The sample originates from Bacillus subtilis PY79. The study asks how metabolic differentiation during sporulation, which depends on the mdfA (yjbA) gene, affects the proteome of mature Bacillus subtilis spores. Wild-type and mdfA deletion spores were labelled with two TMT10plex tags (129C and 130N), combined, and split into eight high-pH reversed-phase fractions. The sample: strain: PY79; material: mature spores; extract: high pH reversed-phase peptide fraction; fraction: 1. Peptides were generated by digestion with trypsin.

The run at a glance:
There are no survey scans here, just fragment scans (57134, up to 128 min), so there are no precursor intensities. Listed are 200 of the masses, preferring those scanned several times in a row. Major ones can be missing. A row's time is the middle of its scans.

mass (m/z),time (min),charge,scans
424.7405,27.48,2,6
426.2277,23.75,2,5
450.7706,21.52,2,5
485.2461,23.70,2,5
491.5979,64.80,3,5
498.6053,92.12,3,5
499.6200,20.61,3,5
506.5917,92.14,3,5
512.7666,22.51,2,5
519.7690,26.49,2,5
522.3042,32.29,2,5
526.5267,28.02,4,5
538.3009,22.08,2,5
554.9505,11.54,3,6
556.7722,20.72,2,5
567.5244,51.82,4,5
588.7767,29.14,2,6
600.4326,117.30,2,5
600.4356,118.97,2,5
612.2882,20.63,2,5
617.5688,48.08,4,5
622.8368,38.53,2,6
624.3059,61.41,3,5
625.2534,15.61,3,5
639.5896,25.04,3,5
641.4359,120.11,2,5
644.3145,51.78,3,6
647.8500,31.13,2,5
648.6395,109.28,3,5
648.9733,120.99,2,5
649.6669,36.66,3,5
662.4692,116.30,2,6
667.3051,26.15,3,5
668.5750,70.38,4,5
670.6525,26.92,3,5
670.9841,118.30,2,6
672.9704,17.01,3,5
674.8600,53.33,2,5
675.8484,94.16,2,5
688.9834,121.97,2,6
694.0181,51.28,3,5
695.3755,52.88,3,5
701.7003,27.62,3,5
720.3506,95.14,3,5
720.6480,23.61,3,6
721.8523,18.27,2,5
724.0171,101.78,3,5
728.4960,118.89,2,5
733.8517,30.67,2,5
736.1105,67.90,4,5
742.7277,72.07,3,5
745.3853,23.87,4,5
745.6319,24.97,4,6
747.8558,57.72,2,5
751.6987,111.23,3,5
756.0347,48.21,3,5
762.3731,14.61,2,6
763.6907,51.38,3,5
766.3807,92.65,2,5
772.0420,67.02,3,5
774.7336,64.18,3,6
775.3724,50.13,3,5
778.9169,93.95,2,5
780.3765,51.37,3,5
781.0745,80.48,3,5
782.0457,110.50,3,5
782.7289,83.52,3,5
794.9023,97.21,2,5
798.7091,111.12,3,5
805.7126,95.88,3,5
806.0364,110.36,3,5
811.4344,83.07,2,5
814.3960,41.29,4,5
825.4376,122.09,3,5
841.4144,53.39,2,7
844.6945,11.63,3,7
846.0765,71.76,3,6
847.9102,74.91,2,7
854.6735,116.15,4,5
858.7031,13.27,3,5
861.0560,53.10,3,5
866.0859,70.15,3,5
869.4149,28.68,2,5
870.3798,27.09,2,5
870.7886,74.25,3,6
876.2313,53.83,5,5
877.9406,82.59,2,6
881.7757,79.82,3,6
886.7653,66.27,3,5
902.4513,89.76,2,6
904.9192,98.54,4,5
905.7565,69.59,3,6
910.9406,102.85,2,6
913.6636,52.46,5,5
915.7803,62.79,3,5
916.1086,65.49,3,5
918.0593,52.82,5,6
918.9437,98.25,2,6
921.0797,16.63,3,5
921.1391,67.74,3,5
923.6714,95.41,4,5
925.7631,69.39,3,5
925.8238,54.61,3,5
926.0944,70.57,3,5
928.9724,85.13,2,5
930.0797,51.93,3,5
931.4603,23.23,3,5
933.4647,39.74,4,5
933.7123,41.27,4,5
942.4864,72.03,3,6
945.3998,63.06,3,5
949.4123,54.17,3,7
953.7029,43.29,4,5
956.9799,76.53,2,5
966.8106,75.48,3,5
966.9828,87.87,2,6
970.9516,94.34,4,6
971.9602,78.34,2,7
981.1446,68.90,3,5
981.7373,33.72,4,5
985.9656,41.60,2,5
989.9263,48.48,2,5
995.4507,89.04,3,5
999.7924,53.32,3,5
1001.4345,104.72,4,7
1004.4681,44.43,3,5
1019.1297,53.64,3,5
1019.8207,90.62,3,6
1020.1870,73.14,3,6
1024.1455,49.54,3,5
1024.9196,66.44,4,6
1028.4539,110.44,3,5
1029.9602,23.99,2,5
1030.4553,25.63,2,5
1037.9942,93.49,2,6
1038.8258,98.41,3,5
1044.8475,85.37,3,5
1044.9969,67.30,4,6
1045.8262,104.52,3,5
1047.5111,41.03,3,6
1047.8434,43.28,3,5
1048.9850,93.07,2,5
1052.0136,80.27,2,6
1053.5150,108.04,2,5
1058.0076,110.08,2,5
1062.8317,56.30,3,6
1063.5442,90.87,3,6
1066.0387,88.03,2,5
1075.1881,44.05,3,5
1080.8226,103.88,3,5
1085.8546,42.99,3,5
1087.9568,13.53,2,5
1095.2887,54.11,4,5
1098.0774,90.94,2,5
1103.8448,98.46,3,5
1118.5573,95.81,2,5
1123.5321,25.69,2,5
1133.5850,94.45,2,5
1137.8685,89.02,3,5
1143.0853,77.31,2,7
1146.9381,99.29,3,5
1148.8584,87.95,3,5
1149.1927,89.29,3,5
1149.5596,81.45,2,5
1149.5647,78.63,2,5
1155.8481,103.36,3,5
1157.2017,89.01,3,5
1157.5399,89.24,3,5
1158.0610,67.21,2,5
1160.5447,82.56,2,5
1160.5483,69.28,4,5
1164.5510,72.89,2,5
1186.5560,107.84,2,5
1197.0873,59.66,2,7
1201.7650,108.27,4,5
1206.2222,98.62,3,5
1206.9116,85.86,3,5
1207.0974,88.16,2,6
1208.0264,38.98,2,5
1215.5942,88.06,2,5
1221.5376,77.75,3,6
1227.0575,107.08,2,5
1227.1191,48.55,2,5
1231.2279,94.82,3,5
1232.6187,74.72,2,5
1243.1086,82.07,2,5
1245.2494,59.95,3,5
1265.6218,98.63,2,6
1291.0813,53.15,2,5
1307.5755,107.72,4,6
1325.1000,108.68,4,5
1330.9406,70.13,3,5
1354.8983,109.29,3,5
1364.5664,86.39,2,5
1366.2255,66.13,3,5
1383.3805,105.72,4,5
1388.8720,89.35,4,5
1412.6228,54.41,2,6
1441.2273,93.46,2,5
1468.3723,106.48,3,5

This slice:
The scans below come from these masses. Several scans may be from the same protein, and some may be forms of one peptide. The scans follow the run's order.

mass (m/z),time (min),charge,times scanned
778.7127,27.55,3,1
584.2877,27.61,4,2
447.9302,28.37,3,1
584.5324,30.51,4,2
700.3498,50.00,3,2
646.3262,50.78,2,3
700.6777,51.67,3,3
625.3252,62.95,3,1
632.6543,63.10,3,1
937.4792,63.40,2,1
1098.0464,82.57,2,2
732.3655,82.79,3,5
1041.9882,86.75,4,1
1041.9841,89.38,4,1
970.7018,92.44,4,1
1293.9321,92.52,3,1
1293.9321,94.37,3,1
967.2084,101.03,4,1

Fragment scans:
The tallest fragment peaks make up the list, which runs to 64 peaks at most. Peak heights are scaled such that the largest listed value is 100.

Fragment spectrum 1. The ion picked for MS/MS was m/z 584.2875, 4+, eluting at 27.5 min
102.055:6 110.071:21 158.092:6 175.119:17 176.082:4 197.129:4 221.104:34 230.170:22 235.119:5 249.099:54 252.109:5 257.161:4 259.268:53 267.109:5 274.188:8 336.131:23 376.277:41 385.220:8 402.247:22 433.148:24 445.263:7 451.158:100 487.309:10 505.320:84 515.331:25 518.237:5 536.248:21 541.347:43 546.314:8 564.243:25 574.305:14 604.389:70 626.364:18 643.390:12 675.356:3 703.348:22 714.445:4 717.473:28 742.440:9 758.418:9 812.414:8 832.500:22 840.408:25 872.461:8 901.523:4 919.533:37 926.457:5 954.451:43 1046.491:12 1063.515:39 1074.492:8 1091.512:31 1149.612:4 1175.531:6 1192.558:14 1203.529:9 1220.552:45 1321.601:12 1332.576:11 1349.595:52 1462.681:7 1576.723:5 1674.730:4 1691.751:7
Sequence: (+229.16)-SQEEHNHEELNDQLQVR
How sure: very high, 99%
Fragment ions: E immonium = 102.055 | H immonium = 110.071 | y1-NH3 = 158.092 | y1 = 175.119 | tag ion = 230.170 | y2-NH3 = 257.161 | y2 = 274.188 | y3-NH3 = 385.220 | y3 = 402.247 | b2 = 445.263 | y4 = 515.331 | a3 = 546.314 | b3 = 574.305 | y5-NH3 = 626.364 | y5 = 643.390 | a4 = 675.356 | b4 = 703.348 | y6 = 758.418 | a5 = 812.414 | b5 = 840.408 | y7 = 872.461 | a6 = 926.457 | b6 = 954.451 | a7 = 1063.515 | b7-NH3 = 1074.492 | b7 = 1091.512 | a8 = 1192.558 | b8-NH3 = 1203.529 | b8 = 1220.552 | a9 = 1321.601 | b9-NH3 = 1332.576 | b9 = 1349.595 | b10 = 1462.681 | b11 = 1576.723 | b12-NH3 = 1674.730 | b12 = 1691.751

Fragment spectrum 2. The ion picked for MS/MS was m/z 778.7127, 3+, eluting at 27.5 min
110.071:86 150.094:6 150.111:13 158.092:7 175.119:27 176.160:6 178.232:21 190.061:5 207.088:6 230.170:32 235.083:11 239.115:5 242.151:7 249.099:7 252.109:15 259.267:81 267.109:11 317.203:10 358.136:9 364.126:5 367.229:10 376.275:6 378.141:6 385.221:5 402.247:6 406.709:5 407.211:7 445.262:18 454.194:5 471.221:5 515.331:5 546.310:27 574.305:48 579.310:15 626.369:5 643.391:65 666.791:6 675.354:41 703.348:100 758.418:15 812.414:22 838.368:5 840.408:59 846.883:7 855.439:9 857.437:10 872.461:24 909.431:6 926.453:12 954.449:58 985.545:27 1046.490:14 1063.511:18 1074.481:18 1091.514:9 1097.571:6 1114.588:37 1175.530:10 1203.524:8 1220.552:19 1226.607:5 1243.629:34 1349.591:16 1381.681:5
The same neutral mass as scan 1, at another charge and at about the same time. Shared peaks include that scan's b8, b9, y1, y3, y4, y5, y6 and y7.
Sequence: (+229.16)-SQEEHNHEELNDQLQVR
How sure: very high, 99%
Fragment ions: H immonium = 110.071 | y1-NH3 = 158.092 | y1 = 175.119 | tag ion = 230.170 | internal-EH-CO = 239.115 | internal-QL = 242.151 | internal-EH-H2O = 249.099 | internal-HN = 252.109 | internal-EH = 267.109 | b1 = 317.203 | internal-NDQ = 358.136 | y3-NH3 = 385.221 | y3 = 402.247 | b2 = 445.262 | internal-LNDQ = 471.221 | y4 = 515.331 | a3 = 546.310 | b3 = 574.305 | y5-NH3 = 626.369 | y5 = 643.391 | b9-NH3++ = 666.791 | a4 = 675.354 | b4 = 703.348 | y6 = 758.418 | a5 = 812.414 | b5 = 840.408 | y7-NH3 = 855.439 | y7 = 872.461 | a6 = 926.453 | b6 = 954.449 | y8 = 985.545 | a7 = 1063.511 | b7-NH3 = 1074.481 | b7 = 1091.514 | y9-NH3 = 1097.571 | y9 = 1114.588 | b8-NH3 = 1203.524 | b8 = 1220.552 | y10-NH3 = 1226.607 | y10 = 1243.629 | b9 = 1349.591

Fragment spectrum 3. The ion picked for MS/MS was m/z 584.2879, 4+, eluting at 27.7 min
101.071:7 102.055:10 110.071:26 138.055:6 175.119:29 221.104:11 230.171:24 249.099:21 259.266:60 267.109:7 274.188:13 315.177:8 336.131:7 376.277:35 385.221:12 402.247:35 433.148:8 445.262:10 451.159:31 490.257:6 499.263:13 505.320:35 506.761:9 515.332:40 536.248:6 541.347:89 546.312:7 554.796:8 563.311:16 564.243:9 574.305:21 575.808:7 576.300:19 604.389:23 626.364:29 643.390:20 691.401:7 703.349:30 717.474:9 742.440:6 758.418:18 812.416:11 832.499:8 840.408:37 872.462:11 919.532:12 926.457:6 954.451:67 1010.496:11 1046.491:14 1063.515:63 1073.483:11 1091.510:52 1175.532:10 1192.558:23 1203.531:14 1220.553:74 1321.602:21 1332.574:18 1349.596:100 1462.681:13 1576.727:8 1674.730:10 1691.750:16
The same precursor as scan 1 and at about the same time. Shared peaks include that scan's b12, y1, y2, y3, y4, y5, y6 and y7.
Sequence: (+229.16)-SQEEHNHEELNDQLQVR
How sure: very high, 99%
Fragment ions: Q immonium = 101.071 | E immonium = 102.055 | H immonium = 110.071 | y1 = 175.119 | tag ion = 230.171 | internal-EH-H2O = 249.099 | internal-EH = 267.109 | y2 = 274.188 | y3-NH3 = 385.221 | y3 = 402.247 | b2 = 445.262 | y4 = 515.332 | a3 = 546.312 | b3 = 574.305 | y5-NH3 = 626.364 | y5 = 643.390 | b4 = 703.349 | y6 = 758.418 | a5 = 812.416 | b5 = 840.408 | y7 = 872.462 | a6 = 926.457 | b6 = 954.451 | a7 = 1063.515 | b7 = 1091.510 | a8 = 1192.558 | b8-NH3 = 1203.531 | b8 = 1220.553 | a9 = 1321.602 | b9-NH3 = 1332.574 | b9 = 1349.596 | b10 = 1462.681 | b11 = 1576.727 | b12-NH3 = 1674.730 | b12 = 1691.750

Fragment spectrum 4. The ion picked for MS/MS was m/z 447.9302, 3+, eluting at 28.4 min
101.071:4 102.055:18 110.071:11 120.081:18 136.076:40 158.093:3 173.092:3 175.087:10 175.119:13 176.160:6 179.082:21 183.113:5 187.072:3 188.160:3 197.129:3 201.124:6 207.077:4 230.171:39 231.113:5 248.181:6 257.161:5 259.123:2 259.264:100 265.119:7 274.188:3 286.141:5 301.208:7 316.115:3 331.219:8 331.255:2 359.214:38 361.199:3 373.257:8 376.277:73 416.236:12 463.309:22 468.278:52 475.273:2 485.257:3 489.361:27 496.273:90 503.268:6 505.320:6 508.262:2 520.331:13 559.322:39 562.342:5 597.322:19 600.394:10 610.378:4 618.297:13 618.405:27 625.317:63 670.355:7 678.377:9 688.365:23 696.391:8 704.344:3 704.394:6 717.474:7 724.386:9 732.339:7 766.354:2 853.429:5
Sequence: (+229.16)-EHEVEIK(+229.16)
How sure: very high, 99%
Fragment ions: E immonium = 102.055 | H immonium = 110.071 | tag ion = 230.171 | a1 = 331.219 | b1 = 359.214 | y1 = 376.277 | a2 = 468.278 | y2 = 489.361 | b2 = 496.273 | a3 = 597.322 | y3-H2O = 600.394 | y3 = 618.405 | b3 = 625.317 | a4 = 696.391 | y4 = 717.474 | b4 = 724.386 | b5 = 853.429

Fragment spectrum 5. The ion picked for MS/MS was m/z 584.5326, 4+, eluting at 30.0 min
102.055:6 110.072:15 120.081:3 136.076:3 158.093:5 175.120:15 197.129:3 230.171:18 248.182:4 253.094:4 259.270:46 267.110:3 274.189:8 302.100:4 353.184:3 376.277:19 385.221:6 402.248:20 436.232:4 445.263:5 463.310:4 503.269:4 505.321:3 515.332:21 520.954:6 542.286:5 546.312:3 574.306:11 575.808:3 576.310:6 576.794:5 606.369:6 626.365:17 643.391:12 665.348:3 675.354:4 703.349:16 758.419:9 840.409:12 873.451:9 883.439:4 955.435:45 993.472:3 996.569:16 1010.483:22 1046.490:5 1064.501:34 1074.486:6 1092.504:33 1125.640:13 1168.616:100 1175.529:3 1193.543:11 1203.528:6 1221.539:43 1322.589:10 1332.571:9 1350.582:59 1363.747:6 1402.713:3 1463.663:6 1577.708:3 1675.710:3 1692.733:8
Compared with scan 3, this peptide measures about 0.98 Da heavier. Shared peaks include that scan's b4, b5, y1, y2, y3, y4, y5 and y6. Shifted by that mass: scan 3's b6 to 955.435, b7 to 1092.504, b8 to 1221.539, b9 to 1350.582, b10 to 1463.663.
Sequence: (+229.16)-SQEEHN(+0.98)HEELNDQLQVR
How sure: very high, 99%
Fragment ions: E immonium = 102.055 | H immonium = 110.072 | y1-NH3 = 158.093 | y1 = 175.120 | tag ion = 230.171 | internal-HN(+0.98) = 253.094 | internal-EH = 267.110 | y2 = 274.189 | y3-NH3 = 385.221 | y3 = 402.248 | b2 = 445.263 | y4 = 515.332 | a3 = 546.312 | b3 = 574.306 | y5-NH3 = 626.365 | y5 = 643.391 | a4 = 675.354 | b4 = 703.349 | y6 = 758.419 | b5 = 840.409 | b6 = 955.435 | a7 = 1064.501 | b7-H2O = 1074.486 | b7 = 1092.504 | a8 = 1193.543 | b8-H2O = 1203.528 | b8 = 1221.539 | a9 = 1322.589 | b9-H2O = 1332.571 | b9 = 1350.582 | b10 = 1463.663 | b11 = 1577.708 | b12-NH3 = 1675.710 | b12 = 1692.733

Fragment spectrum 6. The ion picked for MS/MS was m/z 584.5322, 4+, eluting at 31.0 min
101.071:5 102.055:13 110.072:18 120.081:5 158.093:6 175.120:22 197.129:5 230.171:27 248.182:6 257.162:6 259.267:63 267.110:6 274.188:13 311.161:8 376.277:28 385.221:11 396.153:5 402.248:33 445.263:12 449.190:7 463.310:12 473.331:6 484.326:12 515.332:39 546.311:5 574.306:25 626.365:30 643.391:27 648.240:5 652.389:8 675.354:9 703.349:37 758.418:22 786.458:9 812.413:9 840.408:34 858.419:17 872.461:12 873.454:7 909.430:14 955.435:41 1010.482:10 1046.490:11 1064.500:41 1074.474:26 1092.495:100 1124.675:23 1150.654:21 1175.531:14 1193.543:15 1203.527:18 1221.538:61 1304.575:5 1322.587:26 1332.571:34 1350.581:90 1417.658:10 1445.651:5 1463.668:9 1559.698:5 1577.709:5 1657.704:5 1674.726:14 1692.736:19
The same precursor as scan 5. Recurring here: scan 5's b11, b12, y1, y2, y3, y4, y5 and y6.
Sequence: (+229.16)-SQEEHN(+0.98)HEELNDQLQVR
How sure: very high, 99%
Fragment ions: Q immonium = 101.071 | E immonium = 102.055 | H immonium = 110.072 | y1-NH3 = 158.093 | y1 = 175.120 | tag ion = 230.171 | y2-NH3 = 257.162 | internal-EH = 267.110 | y2 = 274.188 | y3-NH3 = 385.221 | internal-EEH = 396.153 | y3 = 402.248 | b2 = 445.263 | y4 = 515.332 | a3 = 546.311 | b3 = 574.306 | y5-NH3 = 626.365 | y5 = 643.391 | a4 = 675.354 | b4 = 703.349 | y6 = 758.418 | a5 = 812.413 | b5 = 840.408 | y7 = 872.461 | b6 = 955.435 | a7 = 1064.500 | b7-H2O = 1074.474 | b7 = 1092.495 | a8 = 1193.543 | b8-H2O = 1203.527 | b8 = 1221.538 | a9 = 1322.587 | b9-H2O = 1332.571 | b9 = 1350.581 | b10-H2O = 1445.651 | b10 = 1463.668 | b11-H2O = 1559.698 | b11 = 1577.709 | b12-H2O = 1674.726 | b12 = 1692.736

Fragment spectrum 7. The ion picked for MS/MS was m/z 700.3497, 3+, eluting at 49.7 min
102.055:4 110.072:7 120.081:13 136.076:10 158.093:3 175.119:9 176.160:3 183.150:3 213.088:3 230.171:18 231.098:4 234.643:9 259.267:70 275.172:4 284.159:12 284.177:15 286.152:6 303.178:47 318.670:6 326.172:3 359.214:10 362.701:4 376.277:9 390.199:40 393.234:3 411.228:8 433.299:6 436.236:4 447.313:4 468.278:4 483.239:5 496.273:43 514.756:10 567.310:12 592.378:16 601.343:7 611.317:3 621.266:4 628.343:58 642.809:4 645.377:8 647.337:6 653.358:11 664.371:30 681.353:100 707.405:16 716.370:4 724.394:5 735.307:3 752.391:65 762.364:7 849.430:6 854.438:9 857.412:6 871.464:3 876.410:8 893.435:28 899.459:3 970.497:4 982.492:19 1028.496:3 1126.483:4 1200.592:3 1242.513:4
Sequence: (+229.16)-EHANAFTELNDPIDQR
How sure: very high, 99%
Fragment ions: E immonium = 102.055 | H immonium = 110.072 | F immonium = 120.081 | y1-NH3 = 158.093 | y1 = 175.119 | internal-DP = 213.088 | tag ion = 230.171 | internal-TE = 231.098 | b3++ = 284.159 | y2-NH3 = 286.152 | y2 = 303.178 | internal-DPI = 326.172 | b1 = 359.214 | a2 = 468.278 | b2 = 496.273 | b3 = 567.310 | y5-NH3 = 611.317 | y5 = 628.343 | a4 = 653.358 | b4 = 681.353 | a5 = 724.394 | b5 = 752.391 | y7 = 857.412 | a6 = 871.464 | b6 = 899.459 | y8 = 970.497 | b7-H2O = 982.492 | y10 = 1200.592

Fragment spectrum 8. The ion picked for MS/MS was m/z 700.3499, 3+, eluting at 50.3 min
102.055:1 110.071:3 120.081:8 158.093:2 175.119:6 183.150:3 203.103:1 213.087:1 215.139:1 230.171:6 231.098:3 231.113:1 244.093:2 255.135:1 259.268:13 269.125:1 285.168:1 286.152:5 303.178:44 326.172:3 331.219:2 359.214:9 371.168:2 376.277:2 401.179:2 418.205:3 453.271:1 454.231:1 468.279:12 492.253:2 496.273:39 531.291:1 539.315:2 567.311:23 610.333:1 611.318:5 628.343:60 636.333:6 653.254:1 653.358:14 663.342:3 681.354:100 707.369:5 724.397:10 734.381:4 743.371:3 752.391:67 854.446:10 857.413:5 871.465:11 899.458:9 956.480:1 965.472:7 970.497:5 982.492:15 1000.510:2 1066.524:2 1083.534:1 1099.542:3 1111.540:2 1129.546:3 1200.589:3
The same precursor as scan 7. The peaks in common include scan 7's b5, b6, y1, y2, y5, y7, y8 and y10.
Sequence: (+229.16)-EHANAFTELNDPIDQR
How sure: very high, 99%
Fragment ions: E immonium = 102.055 | H immonium = 110.071 | F immonium = 120.081 | y1-NH3 = 158.093 | y1 = 175.119 | internal-TE-CO = 203.103 | internal-DP = 213.087 | tag ion = 230.171 | internal-TE = 231.098 | internal-DQ = 244.093 | y2-H2O = 285.168 | y2-NH3 = 286.152 | y2 = 303.178 | internal-DPI = 326.172 | a1 = 331.219 | b1 = 359.214 | y3-NH3 = 401.179 | y3 = 418.205 | internal-PIDQ = 454.231 | a2 = 468.279 | b2 = 496.273 | y4 = 531.291 | a3 = 539.315 | b3 = 567.311 | y5-H2O = 610.333 | y5-NH3 = 611.318 | y5 = 628.343 | a4 = 653.358 | b4-H2O = 663.342 | b4 = 681.354 | a5 = 724.397 | b5-H2O = 734.381 | y6 = 743.371 | b5 = 752.391 | y7 = 857.413 | a6 = 871.465 | b6 = 899.458 | y8 = 970.497 | b7-H2O = 982.492 | b7 = 1000.510 | y9 = 1099.542 | b8-H2O = 1111.540 | b8 = 1129.546 | y10 = 1200.589

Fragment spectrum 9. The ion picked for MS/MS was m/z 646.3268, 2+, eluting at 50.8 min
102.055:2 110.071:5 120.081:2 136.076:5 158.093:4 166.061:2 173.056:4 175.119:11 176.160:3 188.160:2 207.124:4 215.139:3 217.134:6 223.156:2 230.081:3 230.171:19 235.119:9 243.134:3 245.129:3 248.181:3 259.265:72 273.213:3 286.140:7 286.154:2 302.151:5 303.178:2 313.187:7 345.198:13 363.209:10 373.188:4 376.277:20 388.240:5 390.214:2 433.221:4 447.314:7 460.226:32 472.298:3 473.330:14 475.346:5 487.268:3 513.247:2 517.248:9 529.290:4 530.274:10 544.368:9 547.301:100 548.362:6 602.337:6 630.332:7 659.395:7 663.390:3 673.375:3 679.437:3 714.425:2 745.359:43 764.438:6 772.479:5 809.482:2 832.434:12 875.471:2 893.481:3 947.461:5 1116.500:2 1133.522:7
Sequence: (+229.16)-DN(+0.98)GIDPFGAR
How sure: very high, 99%
Fragment ions: F immonium = 120.081 | y1-NH3 = 158.093 | internal-N(+0.98)G = 173.056 | y1 = 175.119 | internal-PF-CO = 217.134 | tag ion = 230.171 | internal-PF = 245.129 | internal-N(+0.98)GI = 286.140 | y3-NH3 = 286.154 | internal-PFG = 302.151 | y3 = 303.178 | b1 = 345.198 | internal-PFGA = 373.188 | y4-NH3 = 433.221 | b2 = 460.226 | b3 = 517.248 | y5-NH3 = 530.274 | y5 = 547.301 | a4 = 602.337 | b4 = 630.332 | b5 = 745.359 | y8 = 832.434 | y9 = 947.461

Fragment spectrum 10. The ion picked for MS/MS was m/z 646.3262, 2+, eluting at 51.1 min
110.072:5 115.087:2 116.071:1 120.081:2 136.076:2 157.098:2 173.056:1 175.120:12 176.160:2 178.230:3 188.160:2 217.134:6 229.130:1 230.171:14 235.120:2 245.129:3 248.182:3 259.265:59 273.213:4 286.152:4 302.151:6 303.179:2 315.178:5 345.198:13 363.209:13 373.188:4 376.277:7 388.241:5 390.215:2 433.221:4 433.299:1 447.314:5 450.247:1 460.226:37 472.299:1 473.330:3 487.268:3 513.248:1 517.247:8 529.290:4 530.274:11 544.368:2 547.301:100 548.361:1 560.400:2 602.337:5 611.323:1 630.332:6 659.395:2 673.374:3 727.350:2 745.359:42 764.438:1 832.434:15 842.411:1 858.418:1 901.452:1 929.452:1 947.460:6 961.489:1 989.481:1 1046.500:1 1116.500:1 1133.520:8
Same precursor as scan 9 and at about the same time. Shared peaks include scan 9's b3, b4, b5, y1, y3, y5, y8 and y9.
Sequence: (+229.16)-DN(+0.98)GIDPFGAR
How sure: very high, 99%
Fragment ions: F immonium = 120.081 | internal-N(+0.98)G = 173.056 | y1 = 175.120 | internal-PF-CO = 217.134 | y2-NH3 = 229.130 | tag ion = 230.171 | internal-PF = 245.129 | y3-NH3 = 286.152 | internal-PFG = 302.151 | y3 = 303.179 | b1 = 345.198 | internal-PFGA = 373.188 | y4-NH3 = 433.221 | y4 = 450.247 | b2 = 460.226 | b3 = 517.247 | y5-NH3 = 530.274 | y5 = 547.301 | a4 = 602.337 | b4 = 630.332 | b5-H2O = 727.350 | b5 = 745.359 | y8 = 832.434 | b6 = 842.411 | y9-H2O = 929.452 | y9 = 947.460 | a7 = 961.489 | b7 = 989.481 | b8 = 1046.500

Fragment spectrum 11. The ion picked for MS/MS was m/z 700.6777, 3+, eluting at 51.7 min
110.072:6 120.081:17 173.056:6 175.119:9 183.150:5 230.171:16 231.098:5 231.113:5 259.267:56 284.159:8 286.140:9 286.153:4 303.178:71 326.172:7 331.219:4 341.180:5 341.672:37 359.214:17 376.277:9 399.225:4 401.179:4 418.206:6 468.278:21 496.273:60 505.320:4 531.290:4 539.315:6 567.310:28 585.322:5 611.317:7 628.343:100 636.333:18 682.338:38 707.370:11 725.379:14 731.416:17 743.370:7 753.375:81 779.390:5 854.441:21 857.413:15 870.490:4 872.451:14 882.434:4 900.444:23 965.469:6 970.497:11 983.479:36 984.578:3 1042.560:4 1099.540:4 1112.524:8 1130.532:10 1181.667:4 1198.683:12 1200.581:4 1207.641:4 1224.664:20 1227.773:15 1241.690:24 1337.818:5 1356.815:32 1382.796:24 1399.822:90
Relative to scan 8, this peptide measures about 0.98 Da heavier. The peaks in common include scan 8's y3, y4, y5, y6, y7, y8, y9 and y10. Moved by the same mass: scan 8's b4 to 682.338, b5 to 753.375, b6 to 900.444, b8 to 1130.532.
Sequence: (+229.16)-EHAN(+0.98)AFTELNDPIDQR
How sure: very high, 99%
Fragment ions: H immonium = 110.072 | F immonium = 120.081 | y1 = 175.119 | tag ion = 230.171 | internal-TE = 231.098 | b3++ = 284.159 | y2-NH3 = 286.153 | y2 = 303.178 | internal-DPI = 326.172 | a1 = 331.219 | b4++ = 341.672 | b1 = 359.214 | y3-NH3 = 401.179 | y3 = 418.206 | a2 = 468.278 | b2 = 496.273 | y4 = 531.290 | a3 = 539.315 | b3 = 567.310 | y5-NH3 = 611.317 | y5 = 628.343 | b4 = 682.338 | a5 = 725.379 | y6 = 743.370 | b5 = 753.375 | y7 = 857.413 | a6 = 872.451 | b6-H2O = 882.434 | b6 = 900.444 | y8 = 970.497 | b7-H2O = 983.479 | y9 = 1099.540 | b8-H2O = 1112.524 | b8 = 1130.532 | y10 = 1200.581

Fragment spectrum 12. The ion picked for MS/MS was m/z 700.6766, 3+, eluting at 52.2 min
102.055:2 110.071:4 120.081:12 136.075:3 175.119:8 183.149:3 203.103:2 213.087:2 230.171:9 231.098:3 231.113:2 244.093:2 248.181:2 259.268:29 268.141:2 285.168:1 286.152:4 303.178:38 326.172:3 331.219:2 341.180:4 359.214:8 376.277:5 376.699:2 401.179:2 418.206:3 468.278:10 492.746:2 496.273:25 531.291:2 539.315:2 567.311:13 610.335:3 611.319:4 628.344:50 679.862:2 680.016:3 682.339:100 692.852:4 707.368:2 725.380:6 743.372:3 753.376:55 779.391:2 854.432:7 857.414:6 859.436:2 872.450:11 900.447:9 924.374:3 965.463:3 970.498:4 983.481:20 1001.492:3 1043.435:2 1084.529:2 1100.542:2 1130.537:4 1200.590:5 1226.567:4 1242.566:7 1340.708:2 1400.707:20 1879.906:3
The same precursor as scan 11. Shared peaks include scan 11's y2, y3, y4, y5, y6, y7, y8 and y10.
Sequence: (+229.16)-EHAN(+0.98)AFTELNDPIDQR
How sure: very high, 98%
Fragment ions: E immonium = 102.055 | H immonium = 110.071 | F immonium = 120.081 | y1 = 175.119 | internal-TE-CO = 203.103 | internal-DP = 213.087 | tag ion = 230.171 | internal-TE = 231.098 | internal-DQ = 244.093 | y2-H2O = 285.168 | y2-NH3 = 286.152 | y2 = 303.178 | internal-DPI = 326.172 | a1 = 331.219 | b1 = 359.214 | y3-NH3 = 401.179 | y3 = 418.206 | a2 = 468.278 | b2 = 496.273 | y4 = 531.291 | a3 = 539.315 | b3 = 567.311 | y5-H2O = 610.335 | y5-NH3 = 611.319 | y5 = 628.344 | b4 = 682.339 | a5 = 725.380 | y6 = 743.372 | b5 = 753.376 | y7 = 857.414 | a6 = 872.450 | b6 = 900.447 | y8 = 970.498 | b7-H2O = 983.481 | b7 = 1001.492 | b8 = 1130.537 | y10 = 1200.590

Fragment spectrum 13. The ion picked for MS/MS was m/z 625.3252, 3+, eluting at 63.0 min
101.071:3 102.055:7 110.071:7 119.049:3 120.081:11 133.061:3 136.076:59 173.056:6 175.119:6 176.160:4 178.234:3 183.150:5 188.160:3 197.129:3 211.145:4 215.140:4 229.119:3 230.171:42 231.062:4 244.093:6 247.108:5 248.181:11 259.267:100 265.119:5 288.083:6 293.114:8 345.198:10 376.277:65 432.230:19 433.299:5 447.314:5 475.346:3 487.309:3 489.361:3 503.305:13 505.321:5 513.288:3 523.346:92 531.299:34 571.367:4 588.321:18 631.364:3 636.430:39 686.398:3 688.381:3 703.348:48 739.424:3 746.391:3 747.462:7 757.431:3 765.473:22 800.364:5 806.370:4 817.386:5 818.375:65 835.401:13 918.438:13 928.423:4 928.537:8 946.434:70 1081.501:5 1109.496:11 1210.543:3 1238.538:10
Sequence: (+229.16)-DSVGDDQYEIFK(+229.16)
How sure: very high, 99%
Fragment ions: Q immonium = 101.071 | E immonium = 102.055 | F immonium = 120.081 | Y immonium = 136.076 | internal-GD = 173.056 | tag ion = 230.171 | internal-DD = 231.062 | internal-DQ = 244.093 | internal-YE-CO = 265.119 | internal-GDD = 288.083 | internal-YE = 293.114 | b1 = 345.198 | y1 = 376.277 | b2 = 432.230 | a3 = 503.305 | b3-H2O = 513.288 | y2 = 523.346 | b3 = 531.299 | b4 = 588.321 | y3 = 636.430 | b5 = 703.348 | y4-H2O = 747.462 | y4 = 765.473 | b6-H2O = 800.364 | b6 = 818.375 | a7 = 918.438 | b7-H2O = 928.423 | y5 = 928.537 | b7 = 946.434 | a8 = 1081.501 | b8 = 1109.496 | a9 = 1210.543 | b9 = 1238.538

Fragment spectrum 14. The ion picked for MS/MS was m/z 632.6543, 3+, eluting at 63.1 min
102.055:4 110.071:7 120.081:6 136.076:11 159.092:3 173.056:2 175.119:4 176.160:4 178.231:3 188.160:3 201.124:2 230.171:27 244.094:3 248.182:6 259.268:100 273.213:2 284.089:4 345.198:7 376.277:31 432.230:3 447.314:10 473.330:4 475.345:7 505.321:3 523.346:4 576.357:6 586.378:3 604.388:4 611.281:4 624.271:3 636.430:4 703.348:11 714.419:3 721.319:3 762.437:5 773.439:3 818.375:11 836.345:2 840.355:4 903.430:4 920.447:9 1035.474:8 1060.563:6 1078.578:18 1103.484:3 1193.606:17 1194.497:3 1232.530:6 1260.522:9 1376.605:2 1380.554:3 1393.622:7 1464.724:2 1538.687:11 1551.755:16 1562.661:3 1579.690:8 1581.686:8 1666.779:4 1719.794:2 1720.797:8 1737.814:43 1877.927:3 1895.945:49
Compared with scan 13, this peptide measures about 21.99 Da heavier. The peaks in common include that scan's b1, b2, b5, b6, y1, y2 and y3. Shifted by that mass: that scan's b9 to 1260.522.
Sequence: (+229.16)-DSVGDDQYEIFK(+229.16), carrying a sodium ion in place of a proton (+21.982 Da) at an undetermined site
How sure: high, 90%
Fragment ions: F immonium = 120.081 | Y immonium = 136.076 | tag ion = 230.171 | b1 = 345.198 | y1 = 376.277 | b2 = 432.230 | y2 = 523.346 | y3 = 636.430 | b5 = 703.348 | b6 = 818.375 | y6-H2O = 1060.563 | y6 = 1078.578 | y7 = 1193.606 | a9 = 1232.530 | b9 = 1260.522 | y10 = 1464.724 | y11 = 1551.755 | p = 1895.945

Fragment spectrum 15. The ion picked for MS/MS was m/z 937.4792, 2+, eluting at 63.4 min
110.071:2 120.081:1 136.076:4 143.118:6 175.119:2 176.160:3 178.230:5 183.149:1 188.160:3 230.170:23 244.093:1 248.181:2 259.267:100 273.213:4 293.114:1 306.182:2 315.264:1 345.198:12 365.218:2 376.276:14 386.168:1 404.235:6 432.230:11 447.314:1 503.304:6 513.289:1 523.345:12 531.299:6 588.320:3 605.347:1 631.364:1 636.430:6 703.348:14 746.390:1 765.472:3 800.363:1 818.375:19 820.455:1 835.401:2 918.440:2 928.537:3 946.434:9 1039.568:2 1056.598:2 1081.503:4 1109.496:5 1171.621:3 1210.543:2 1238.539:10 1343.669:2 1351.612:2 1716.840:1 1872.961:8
The same neutral mass as scan 13, at another charge and at about the same time. Shared peaks include scan 13's b7, b8, b9, y1, y2, y3, y4 and y5.
Sequence: (+229.16)-DSVGDDQYEIFK(+229.16)
How sure: very high, 99%
Fragment ions: F immonium = 120.081 | Y immonium = 136.076 | tag ion = 230.170 | internal-DQ = 244.093 | internal-YE = 293.114 | b1 = 345.198 | y1 = 376.276 | a2 = 404.235 | b2 = 432.230 | a3 = 503.304 | b3-H2O = 513.289 | y2 = 523.345 | b3 = 531.299 | b4 = 588.320 | y3 = 636.430 | b5 = 703.348 | y4 = 765.472 | b6-H2O = 800.363 | b6 = 818.375 | a7 = 918.440 | y5 = 928.537 | b7 = 946.434 | y6-NH3 = 1039.568 | y6 = 1056.598 | a8 = 1081.503 | b8 = 1109.496 | y7 = 1171.621 | a9 = 1210.543 | b9 = 1238.539 | y9 = 1343.669 | b10 = 1351.612

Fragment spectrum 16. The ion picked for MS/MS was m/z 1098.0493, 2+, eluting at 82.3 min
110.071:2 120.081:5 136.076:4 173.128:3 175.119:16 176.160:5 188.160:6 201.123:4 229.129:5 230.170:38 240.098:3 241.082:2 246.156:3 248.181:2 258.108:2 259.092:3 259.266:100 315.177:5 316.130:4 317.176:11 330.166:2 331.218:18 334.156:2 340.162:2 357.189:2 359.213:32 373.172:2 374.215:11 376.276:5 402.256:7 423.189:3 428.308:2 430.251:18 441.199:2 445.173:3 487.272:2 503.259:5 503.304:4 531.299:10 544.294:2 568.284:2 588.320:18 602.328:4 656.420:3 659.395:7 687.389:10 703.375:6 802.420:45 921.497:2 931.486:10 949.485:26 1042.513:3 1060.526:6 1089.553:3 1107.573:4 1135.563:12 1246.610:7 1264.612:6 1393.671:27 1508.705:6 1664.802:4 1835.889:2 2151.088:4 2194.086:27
Sequence: (+229.16)-EATGVDFWEEVTVEQAR
How sure: high, 90%
Fragment ions: F immonium = 120.081 | internal-VT-CO = 173.128 | y1 = 175.119 | internal-VT = 201.123 | y2-NH3 = 229.129 | tag ion = 230.170 | internal-EQ-H2O = 240.098 | internal-EE-H2O = 241.082 | y2 = 246.156 | internal-EQ = 258.108 | internal-EE = 259.092 | internal-WE = 316.130 | internal-EVT = 330.166 | a1 = 331.218 | internal-FW = 334.156 | y3-NH3 = 357.189 | b1 = 359.213 | internal-TGVD = 373.172 | y3 = 374.215 | a2 = 402.256 | b2 = 430.251 | internal-WEE = 445.173 | y4 = 503.259 | a3 = 503.304 | b3 = 531.299 | b4 = 588.320 | y5 = 602.328 | a5 = 659.395 | b5 = 687.389 | y6 = 703.375 | b6 = 802.420 | y8 = 931.486 | b7 = 949.485 | y9-H2O = 1042.513 | y9 = 1060.526 | a8 = 1107.573 | b8 = 1135.563 | y10 = 1246.610 | b9 = 1264.612 | y12 = 1508.705 | y14 = 1664.802

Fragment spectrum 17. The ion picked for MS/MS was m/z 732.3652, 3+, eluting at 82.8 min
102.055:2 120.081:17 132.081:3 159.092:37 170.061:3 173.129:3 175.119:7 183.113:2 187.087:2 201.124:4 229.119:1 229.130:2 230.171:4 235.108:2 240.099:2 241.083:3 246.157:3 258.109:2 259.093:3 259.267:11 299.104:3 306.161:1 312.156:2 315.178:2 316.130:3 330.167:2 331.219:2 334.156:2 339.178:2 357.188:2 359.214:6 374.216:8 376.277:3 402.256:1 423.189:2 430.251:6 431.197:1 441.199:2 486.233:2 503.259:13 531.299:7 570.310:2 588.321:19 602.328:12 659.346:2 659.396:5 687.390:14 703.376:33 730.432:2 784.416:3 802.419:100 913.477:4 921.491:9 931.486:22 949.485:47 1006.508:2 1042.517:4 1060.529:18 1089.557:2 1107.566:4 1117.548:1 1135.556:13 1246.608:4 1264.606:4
Same neutral mass as scan 16, in a different charge state and at about the same time. Shared peaks include scan 16's y2, y3, y4, y5, y6, y8, y9 and y10.
Sequence: (+229.16)-EATGVDFWEEVTVEQAR
How sure: very high, 99%
Fragment ions: E immonium = 102.055 | F immonium = 120.081 | W immonium = 159.092 | internal-VT-CO = 173.129 | y1 = 175.119 | internal-VT-H2O = 183.113 | internal-VT = 201.124 | internal-EV = 229.119 | y2-NH3 = 229.130 | tag ion = 230.171 | internal-EQ-H2O = 240.099 | internal-EE-H2O = 241.083 | y2 = 246.157 | internal-EQ = 258.109 | internal-EE = 259.093 | internal-FW-CO = 306.161 | internal-EVT-H2O = 312.156 | internal-WE = 316.130 | internal-EVT = 330.167 | a1 = 331.219 | internal-FW = 334.156 | y3-NH3 = 357.188 | b1 = 359.214 | y3 = 374.216 | a2 = 402.256 | b2 = 430.251 | y4-NH3 = 486.233 | y4 = 503.259 | b3 = 531.299 | b4-H2O = 570.310 | b4 = 588.321 | y5 = 602.328 | a5 = 659.396 | b5 = 687.390 | y6 = 703.376 | b6 = 802.419 | y8-H2O = 913.477 | a7 = 921.491 | y8 = 931.486 | b7 = 949.485 | y9-H2O = 1042.517 | y9 = 1060.529 | a8 = 1107.566 | b8-H2O = 1117.548 | b8 = 1135.556 | y10 = 1246.608 | b9 = 1264.606

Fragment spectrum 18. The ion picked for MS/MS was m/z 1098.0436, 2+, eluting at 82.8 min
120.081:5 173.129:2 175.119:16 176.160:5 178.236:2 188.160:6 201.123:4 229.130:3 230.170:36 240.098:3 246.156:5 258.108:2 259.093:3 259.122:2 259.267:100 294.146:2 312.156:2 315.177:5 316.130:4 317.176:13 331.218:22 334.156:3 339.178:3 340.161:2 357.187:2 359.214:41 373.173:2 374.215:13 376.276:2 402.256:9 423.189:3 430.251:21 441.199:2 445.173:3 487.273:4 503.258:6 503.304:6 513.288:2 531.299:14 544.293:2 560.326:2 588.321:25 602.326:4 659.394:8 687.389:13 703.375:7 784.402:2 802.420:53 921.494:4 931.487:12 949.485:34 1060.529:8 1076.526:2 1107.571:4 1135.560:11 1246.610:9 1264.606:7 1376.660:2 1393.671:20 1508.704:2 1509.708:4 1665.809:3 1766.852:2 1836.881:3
Same neutral mass as scan 17, at another charge and at about the same time. The peaks in common include scan 17's y2, y3, y4, y5, y6, y8, y9 and y10.
Sequence: (+229.16)-EATGVDFWEEVTVEQAR
How sure: very high, 99%
Fragment ions: F immonium = 120.081 | internal-VT-CO = 173.129 | y1 = 175.119 | internal-VT = 201.123 | y2-NH3 = 229.130 | tag ion = 230.170 | internal-EQ-H2O = 240.098 | y2 = 246.156 | internal-EQ = 258.108 | internal-EE = 259.093 | internal-WE = 316.130 | a1 = 331.218 | internal-FW = 334.156 | y3-NH3 = 357.187 | b1 = 359.214 | internal-TGVD = 373.173 | y3 = 374.215 | a2 = 402.256 | b2 = 430.251 | internal-WEE = 445.173 | y4 = 503.258 | a3 = 503.304 | b3-H2O = 513.288 | b3 = 531.299 | a4 = 560.326 | b4 = 588.321 | y5 = 602.326 | a5 = 659.394 | b5 = 687.389 | y6 = 703.375 | b6-H2O = 784.402 | b6 = 802.420 | a7 = 921.494 | y8 = 931.487 | b7 = 949.485 | y9 = 1060.529 | a8 = 1107.571 | b8 = 1135.560 | y10 = 1246.610 | b9 = 1264.606 | y11-NH3 = 1376.660 | y12 = 1508.704 | y12 isotope = 1509.708 | y16 = 1836.881

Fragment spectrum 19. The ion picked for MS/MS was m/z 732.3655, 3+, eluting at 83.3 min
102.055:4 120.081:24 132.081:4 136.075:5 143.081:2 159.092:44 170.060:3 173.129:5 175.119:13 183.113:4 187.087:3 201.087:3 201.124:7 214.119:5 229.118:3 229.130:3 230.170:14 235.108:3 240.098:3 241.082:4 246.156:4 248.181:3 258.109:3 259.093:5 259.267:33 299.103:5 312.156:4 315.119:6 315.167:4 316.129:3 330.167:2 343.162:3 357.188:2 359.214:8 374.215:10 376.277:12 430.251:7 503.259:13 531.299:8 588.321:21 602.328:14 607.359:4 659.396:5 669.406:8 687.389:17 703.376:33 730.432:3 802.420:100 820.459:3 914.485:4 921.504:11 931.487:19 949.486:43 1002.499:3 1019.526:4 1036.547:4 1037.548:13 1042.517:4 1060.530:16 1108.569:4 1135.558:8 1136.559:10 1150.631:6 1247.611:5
The same precursor as scan 17. Shared peaks include scan 17's y1, y2, y3, y4, y5, y6, y8 and y9.
Sequence: (+229.16)-EATGVDFWEEVTVEQAR
How sure: very high, 99%
Fragment ions: E immonium = 102.055 | F immonium = 120.081 | W immonium = 159.092 | internal-VT-CO = 173.129 | y1 = 175.119 | internal-VT-H2O = 183.113 | internal-VT = 201.124 | internal-EV = 229.118 | y2-NH3 = 229.130 | tag ion = 230.170 | internal-EQ-H2O = 240.098 | internal-EE-H2O = 241.082 | y2 = 246.156 | internal-EQ = 258.109 | internal-EE = 259.093 | internal-EVT-H2O = 312.156 | internal-WE = 316.129 | internal-EVT = 330.167 | y3-NH3 = 357.188 | b1 = 359.214 | y3 = 374.215 | b2 = 430.251 | y4 = 503.259 | b3 = 531.299 | b4 = 588.321 | y5 = 602.328 | a5 = 659.396 | b5 = 687.389 | y6 = 703.376 | b6 = 802.420 | y8 = 931.487 | b7 = 949.486 | y9-H2O = 1042.517 | y9 = 1060.530 | b8 = 1135.558 | b8 isotope = 1136.559

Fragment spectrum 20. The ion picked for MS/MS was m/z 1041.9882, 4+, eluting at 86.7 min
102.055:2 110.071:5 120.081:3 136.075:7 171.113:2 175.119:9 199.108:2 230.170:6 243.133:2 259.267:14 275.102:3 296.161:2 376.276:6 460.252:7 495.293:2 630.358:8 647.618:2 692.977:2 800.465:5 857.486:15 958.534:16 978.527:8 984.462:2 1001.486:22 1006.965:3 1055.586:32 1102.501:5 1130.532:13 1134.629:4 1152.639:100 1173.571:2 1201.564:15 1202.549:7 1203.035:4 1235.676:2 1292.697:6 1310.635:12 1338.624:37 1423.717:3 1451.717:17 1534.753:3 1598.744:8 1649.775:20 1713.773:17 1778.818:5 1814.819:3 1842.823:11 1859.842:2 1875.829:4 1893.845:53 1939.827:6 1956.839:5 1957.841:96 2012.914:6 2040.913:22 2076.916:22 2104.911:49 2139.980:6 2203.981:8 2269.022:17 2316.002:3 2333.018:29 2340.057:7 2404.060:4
Sequence: (+229.16)-EREAGNDEAHLM(+15.99)DEDFVEALEYGM(+15.99)PPTGGLGIGIDR
How sure: very high, 99%
Fragment ions: E immonium = 102.055 | H immonium = 110.071 | F immonium = 120.081 | Y immonium = 136.075 | internal-GL = 171.113 | y1 = 175.119 | internal-PT = 199.108 | tag ion = 230.170 | internal-LE = 243.133 | internal-PPT = 296.161 | y4 = 460.252 | y6 = 630.358 | y8 = 800.465 | y9 = 857.486 | y10 = 958.534 | b7-NH3 = 984.462 | b7 = 1001.486 | y11 = 1055.586 | b17++ = 1102.501 | b8 = 1130.532 | y12-H2O = 1134.629 | y12 = 1152.639 | a9 = 1173.571 | b9 = 1201.564 | y13-CH4SO = 1235.676 | y14-CH4SO = 1292.697 | a10 = 1310.635 | b10 = 1338.624 | a11 = 1423.717 | b11 = 1451.717 | b12-CH4SO = 1534.753 | b12 = 1598.744 | b13-CH4SO = 1649.775 | b13 = 1713.773 | b14-CH4SO = 1778.818 | a14 = 1814.819 | b14 = 1842.823 | b15-CH4SO = 1893.845 | b15-H2O = 1939.827 | b15 = 1957.841 | b16-CH4SO = 2040.913 | a16 = 2076.916 | b16 = 2104.911 | b17-CH4SO = 2139.980 | b17 = 2203.981 | b18-CH4SO = 2269.022 | b18-NH3 = 2316.002 | b18 = 2333.018 | b19-CH4SO = 2340.057 | b19 = 2404.060

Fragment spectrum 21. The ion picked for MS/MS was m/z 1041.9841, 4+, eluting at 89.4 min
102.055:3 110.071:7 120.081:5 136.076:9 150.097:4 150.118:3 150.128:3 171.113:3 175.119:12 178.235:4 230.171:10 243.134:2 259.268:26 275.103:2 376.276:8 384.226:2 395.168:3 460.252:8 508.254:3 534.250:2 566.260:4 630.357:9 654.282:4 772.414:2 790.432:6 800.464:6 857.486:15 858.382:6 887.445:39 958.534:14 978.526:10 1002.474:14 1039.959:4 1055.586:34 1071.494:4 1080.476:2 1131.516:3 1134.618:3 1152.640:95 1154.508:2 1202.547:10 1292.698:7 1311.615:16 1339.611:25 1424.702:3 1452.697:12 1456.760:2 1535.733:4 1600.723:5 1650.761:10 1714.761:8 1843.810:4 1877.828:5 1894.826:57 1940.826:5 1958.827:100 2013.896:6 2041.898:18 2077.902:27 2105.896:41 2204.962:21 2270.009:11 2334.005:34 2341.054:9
The same precursor as scan 20, but 3 min later. Shared peaks include that scan's y1, y4, y6, y8, y9, y10, y11 and y12.
Sequence: (+229.16)-EREAGNDEAHLM(+15.99)DEDFVEALEYGM(+15.99)PPTGGLGIGIDR
How sure: high, 90%
Fragment ions: E immonium = 102.055 | H immonium = 110.071 | F immonium = 120.081 | Y immonium = 136.076 | y1 = 175.119 | tag ion = 230.171 | y4 = 460.252 | y6 = 630.357 | b5 = 772.414 | y8 = 800.464 | y9 = 857.486 | y10 = 958.534 | y11 = 1055.586 | y12 = 1152.640 | y14-CH4SO = 1292.698 | b15-NH3 = 1940.826

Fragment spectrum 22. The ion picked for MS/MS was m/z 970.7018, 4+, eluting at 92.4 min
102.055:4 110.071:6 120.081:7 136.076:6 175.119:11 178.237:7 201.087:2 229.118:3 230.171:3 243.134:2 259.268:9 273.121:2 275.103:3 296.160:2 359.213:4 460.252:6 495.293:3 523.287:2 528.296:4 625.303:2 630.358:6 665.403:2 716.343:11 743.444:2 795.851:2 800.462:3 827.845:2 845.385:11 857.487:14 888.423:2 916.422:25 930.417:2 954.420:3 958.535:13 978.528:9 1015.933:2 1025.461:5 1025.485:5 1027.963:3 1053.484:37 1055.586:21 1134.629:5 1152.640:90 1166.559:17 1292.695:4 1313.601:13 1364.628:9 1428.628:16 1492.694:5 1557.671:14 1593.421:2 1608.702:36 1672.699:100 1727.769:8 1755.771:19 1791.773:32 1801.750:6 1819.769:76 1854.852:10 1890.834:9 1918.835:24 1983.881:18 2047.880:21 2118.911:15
Against scan 21, this peptide measures about 285.13 Da lighter. Recurring here: that scan's y1, y4, y6, y8, y9, y10, y11 and y12.
Sequence: (+229.16)-EAGNDEAHLM(+15.99)DEDFVEALEYGM(+15.99)PPTGGLGIGIDR
How sure: very high, 99%
Fragment ions: E immonium = 102.055 | H immonium = 110.071 | F immonium = 120.081 | Y immonium = 136.076 | y1 = 175.119 | internal-EA = 201.087 | internal-VE = 229.118 | tag ion = 230.171 | internal-LE = 243.134 | y2-NH3 = 273.121 | internal-PPT = 296.160 | b1 = 359.213 | y4 = 460.252 | internal-PPTGGL = 523.287 | y11++ = 528.296 | y6 = 630.358 | b5 = 716.343 | y7 = 743.444 | y8 = 800.462 | b13-H2O++ = 827.845 | b6 = 845.385 | y9 = 857.487 | a7 = 888.423 | b7 = 916.422 | y10 = 958.535 | b16-NH3++ = 1015.933 | a8 = 1025.485 | b8 = 1053.484 | y11 = 1055.586 | y12-H2O = 1134.629 | y12 = 1152.640 | b9 = 1166.559 | y14-CH4SO = 1292.695 | b10 = 1313.601 | b11-CH4SO = 1364.628 | b11 = 1428.628 | b12 = 1557.671 | b13-CH4SO = 1608.702 | b13 = 1672.699 | b14-CH4SO = 1755.771 | a14 = 1791.773 | b14-H2O = 1801.750 | b14 = 1819.769 | a15 = 1890.834 | b15 = 1918.835 | b16-CH4SO = 1983.881 | b16 = 2047.880 | b17 = 2118.911

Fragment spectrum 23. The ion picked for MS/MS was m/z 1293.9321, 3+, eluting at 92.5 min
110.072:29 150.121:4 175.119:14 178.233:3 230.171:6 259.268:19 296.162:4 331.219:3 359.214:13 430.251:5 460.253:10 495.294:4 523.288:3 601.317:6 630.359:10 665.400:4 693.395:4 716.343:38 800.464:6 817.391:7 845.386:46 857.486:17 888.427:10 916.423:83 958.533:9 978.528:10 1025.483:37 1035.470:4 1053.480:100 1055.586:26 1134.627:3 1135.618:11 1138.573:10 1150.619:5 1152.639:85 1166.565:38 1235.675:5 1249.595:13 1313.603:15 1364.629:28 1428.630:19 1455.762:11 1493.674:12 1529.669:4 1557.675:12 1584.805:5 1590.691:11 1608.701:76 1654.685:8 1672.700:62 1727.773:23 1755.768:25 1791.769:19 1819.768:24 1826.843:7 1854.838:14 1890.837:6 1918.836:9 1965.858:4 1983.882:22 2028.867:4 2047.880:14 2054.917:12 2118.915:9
The same neutral mass as scan 22, at another charge and at about the same time. Recurring here: that scan's y1, y4, y6, y8, y9, y10, y11 and y12.
Sequence: (+229.16)-EAGNDEAHLM(+15.99)DEDFVEALEYGM(+15.99)PPTGGLGIGIDR
How sure: very high, 99%
Fragment ions: H immonium = 110.072 | y1 = 175.119 | tag ion = 230.171 | internal-PPT = 296.162 | a1 = 331.219 | b1 = 359.214 | b2 = 430.251 | y4 = 460.253 | internal-PPTGGL = 523.288 | b4 = 601.317 | y6 = 630.359 | b5 = 716.343 | y8 = 800.464 | a6 = 817.391 | b6 = 845.386 | y9 = 857.486 | a7 = 888.427 | b7 = 916.423 | y10 = 958.533 | a8 = 1025.483 | b8-H2O = 1035.470 | b8 = 1053.480 | y11 = 1055.586 | y12-H2O = 1134.627 | y12-NH3 = 1135.618 | a9 = 1138.573 | y12 = 1152.639 | b9 = 1166.565 | y13-CH4SO = 1235.675 | b10 = 1313.603 | b11-CH4SO = 1364.629 | b11 = 1428.630 | y15-CH4SO = 1455.762 | b12-CH4SO = 1493.674 | a12 = 1529.669 | b12 = 1557.675 | y16-CH4SO = 1584.805 | b13-CH4SO = 1608.701 | b13-H2O = 1654.685 | b13 = 1672.700 | b14-CH4SO = 1755.768 | a14 = 1791.769 | b14 = 1819.768 | b15-CH4SO = 1854.838 | a15 = 1890.837 | b15 = 1918.836 | b16-CH4SO = 1983.882 | b16 = 2047.880 | b17-CH4SO = 2054.917 | b17 = 2118.915

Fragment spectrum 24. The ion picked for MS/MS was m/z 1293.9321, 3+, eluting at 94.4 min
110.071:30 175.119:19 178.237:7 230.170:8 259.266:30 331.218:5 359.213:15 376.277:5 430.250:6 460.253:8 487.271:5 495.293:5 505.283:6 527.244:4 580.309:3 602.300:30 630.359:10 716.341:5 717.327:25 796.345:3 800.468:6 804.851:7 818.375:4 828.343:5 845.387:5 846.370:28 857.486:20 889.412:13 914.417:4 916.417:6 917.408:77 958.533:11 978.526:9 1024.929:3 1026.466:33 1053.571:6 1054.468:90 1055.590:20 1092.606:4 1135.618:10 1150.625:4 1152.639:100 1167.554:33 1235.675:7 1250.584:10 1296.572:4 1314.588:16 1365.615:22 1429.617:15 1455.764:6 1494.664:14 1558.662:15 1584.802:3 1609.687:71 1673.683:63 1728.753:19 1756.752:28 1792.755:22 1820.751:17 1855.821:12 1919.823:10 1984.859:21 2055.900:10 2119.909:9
The same precursor as scan 23, but 2 min later. The peaks in common include that scan's y1, y4, y6, y8, y9, y10, y11 and y12.
Sequence: (+229.16)-EAGNDEAHLM(+15.99)DEDFVEALEYGM(+15.99)PPTGGLGIGIDR
How sure: high, 90%
Fragment ions: H immonium = 110.071 | y1 = 175.119 | tag ion = 230.170 | a1 = 331.218 | b1 = 359.213 | b2 = 430.250 | y4 = 460.253 | b3 = 487.271 | b8++ = 527.244 | y6 = 630.359 | b5 = 716.341 | y8 = 800.468 | b6 = 845.387 | y9 = 857.486 | b7 = 916.417 | y10 = 958.533 | y11 = 1055.590 | y12-NH3 = 1135.618 | y12 = 1152.639 | y13-CH4SO = 1235.675 | b10-NH3 = 1296.572 | y15-CH4SO = 1455.764 | y16-CH4SO = 1584.802

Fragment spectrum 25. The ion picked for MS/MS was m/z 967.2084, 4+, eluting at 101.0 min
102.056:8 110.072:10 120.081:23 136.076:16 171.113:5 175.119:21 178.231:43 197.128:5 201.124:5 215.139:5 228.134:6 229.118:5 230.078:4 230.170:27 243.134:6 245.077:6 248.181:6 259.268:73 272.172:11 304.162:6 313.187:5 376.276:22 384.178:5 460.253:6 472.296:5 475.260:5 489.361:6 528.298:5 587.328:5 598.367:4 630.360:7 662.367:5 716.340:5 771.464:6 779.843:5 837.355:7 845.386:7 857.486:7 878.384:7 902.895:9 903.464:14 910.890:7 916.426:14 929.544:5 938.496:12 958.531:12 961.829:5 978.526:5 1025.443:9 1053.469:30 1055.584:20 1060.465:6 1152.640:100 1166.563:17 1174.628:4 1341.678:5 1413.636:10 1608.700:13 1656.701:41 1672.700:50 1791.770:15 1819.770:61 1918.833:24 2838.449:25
Sequence: (+229.16)-EAGNDEAHLM(+15.99)DEDFVEALEYGMPPTGGLGIGIDR via the M+2 peak
How sure: moderate, 80%
Could also be: (+229.16)-EAGNDEAHLMDEDFVEALEYGM(+15.99)PPTGGLGIGIDR via the M+2 peak (very low, 5%)
Fragment ions (top candidate): E immonium = 102.056 | H immonium = 110.072 | F immonium = 120.081 | Y immonium = 136.076 | internal-GL = 171.113 | y1 = 175.119 | internal-VE-CO = 201.124 | internal-LE-CO = 215.139 | internal-GGL = 228.134 | internal-VE = 229.118 | internal-ND = 230.078 | tag ion = 230.170 | internal-LE = 243.134 | internal-DE = 245.077 | y4 = 460.253 | y11++ = 528.298 | y6 = 630.360 | b5 = 716.340 | b6 = 845.386 | y9 = 857.486 | b7 = 916.426 | y10 = 958.531 | b8 = 1053.469 | y11 = 1055.584 | y12 = 1152.640 | b9 = 1166.563 | b13-CH4SO = 1608.700 | b13 = 1672.700 | a14 = 1791.770 | b14 = 1819.770 | b15 = 1918.833

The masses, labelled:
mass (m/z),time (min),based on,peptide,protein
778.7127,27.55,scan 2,(+229.16)-SQEEHNHEELNDQLQVR,lysS
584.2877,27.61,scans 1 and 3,(+229.16)-SQEEHNHEELNDQLQVR,lysS
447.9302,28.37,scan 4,(+229.16)-EHEVEIK(+229.16),lysS
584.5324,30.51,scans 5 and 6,(+229.16)-SQEEHN(+0.98)HEELNDQLQVR,lysS
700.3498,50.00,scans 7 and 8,(+229.16)-EHANAFTELNDPIDQR,lysS
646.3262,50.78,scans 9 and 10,(+229.16)-DN(+0.98)GIDPFGAR,lysS
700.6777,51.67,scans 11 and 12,(+229.16)-EHAN(+0.98)AFTELNDPIDQR,lysS
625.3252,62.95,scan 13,(+229.16)-DSVGDDQYEIFK(+229.16),lysS
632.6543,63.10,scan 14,(+229.16)-DSVGDDQYEIFK(+229.16) with a sodium ion in place of a proton (+21.982 Da); the site is not settled,lysS
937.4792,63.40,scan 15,(+229.16)-DSVGDDQYEIFK(+229.16),lysS
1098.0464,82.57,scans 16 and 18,(+229.16)-EATGVDFWEEVTVEQAR,lysS
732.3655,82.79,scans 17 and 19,(+229.16)-EATGVDFWEEVTVEQAR,lysS
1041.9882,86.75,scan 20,(+229.16)-EREAGNDEAHLM(+15.99)DEDFVEALEYGM(+15.99)PPTGGLGIGIDR,lysS
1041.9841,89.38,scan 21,(+229.16)-EREAGNDEAHLM(+15.99)DEDFVEALEYGM(+15.99)PPTGGLGIGIDR,lysS
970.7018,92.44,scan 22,(+229.16)-EAGNDEAHLM(+15.99)DEDFVEALEYGM(+15.99)PPTGGLGIGIDR,lysS
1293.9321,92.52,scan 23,(+229.16)-EAGNDEAHLM(+15.99)DEDFVEALEYGM(+15.99)PPTGGLGIGIDR,lysS
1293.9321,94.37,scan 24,(+229.16)-EAGNDEAHLM(+15.99)DEDFVEALEYGM(+15.99)PPTGGLGIGIDR,lysS
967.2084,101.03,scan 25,(+229.16)-EAGNDEAHLM(+15.99)DEDFVEALEYGMPPTGGLGIGIDR via the M+2 peak (site uncertain),lysS

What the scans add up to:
- Scans 1, 2, 3, 4, 5, 6, 7, 8, 9, 10, 11, 12, 13, 14, 15, 16, 17, 18, 19, 20, 21, 22, 23, 24 and 25: 8 peptides of Lysine--tRNA ligase (lysS, P37477). These scans cover residues 2-18, 27-36, 99-110, 331-347, 352-358, 417-432 and 441-476 of its 499 residues.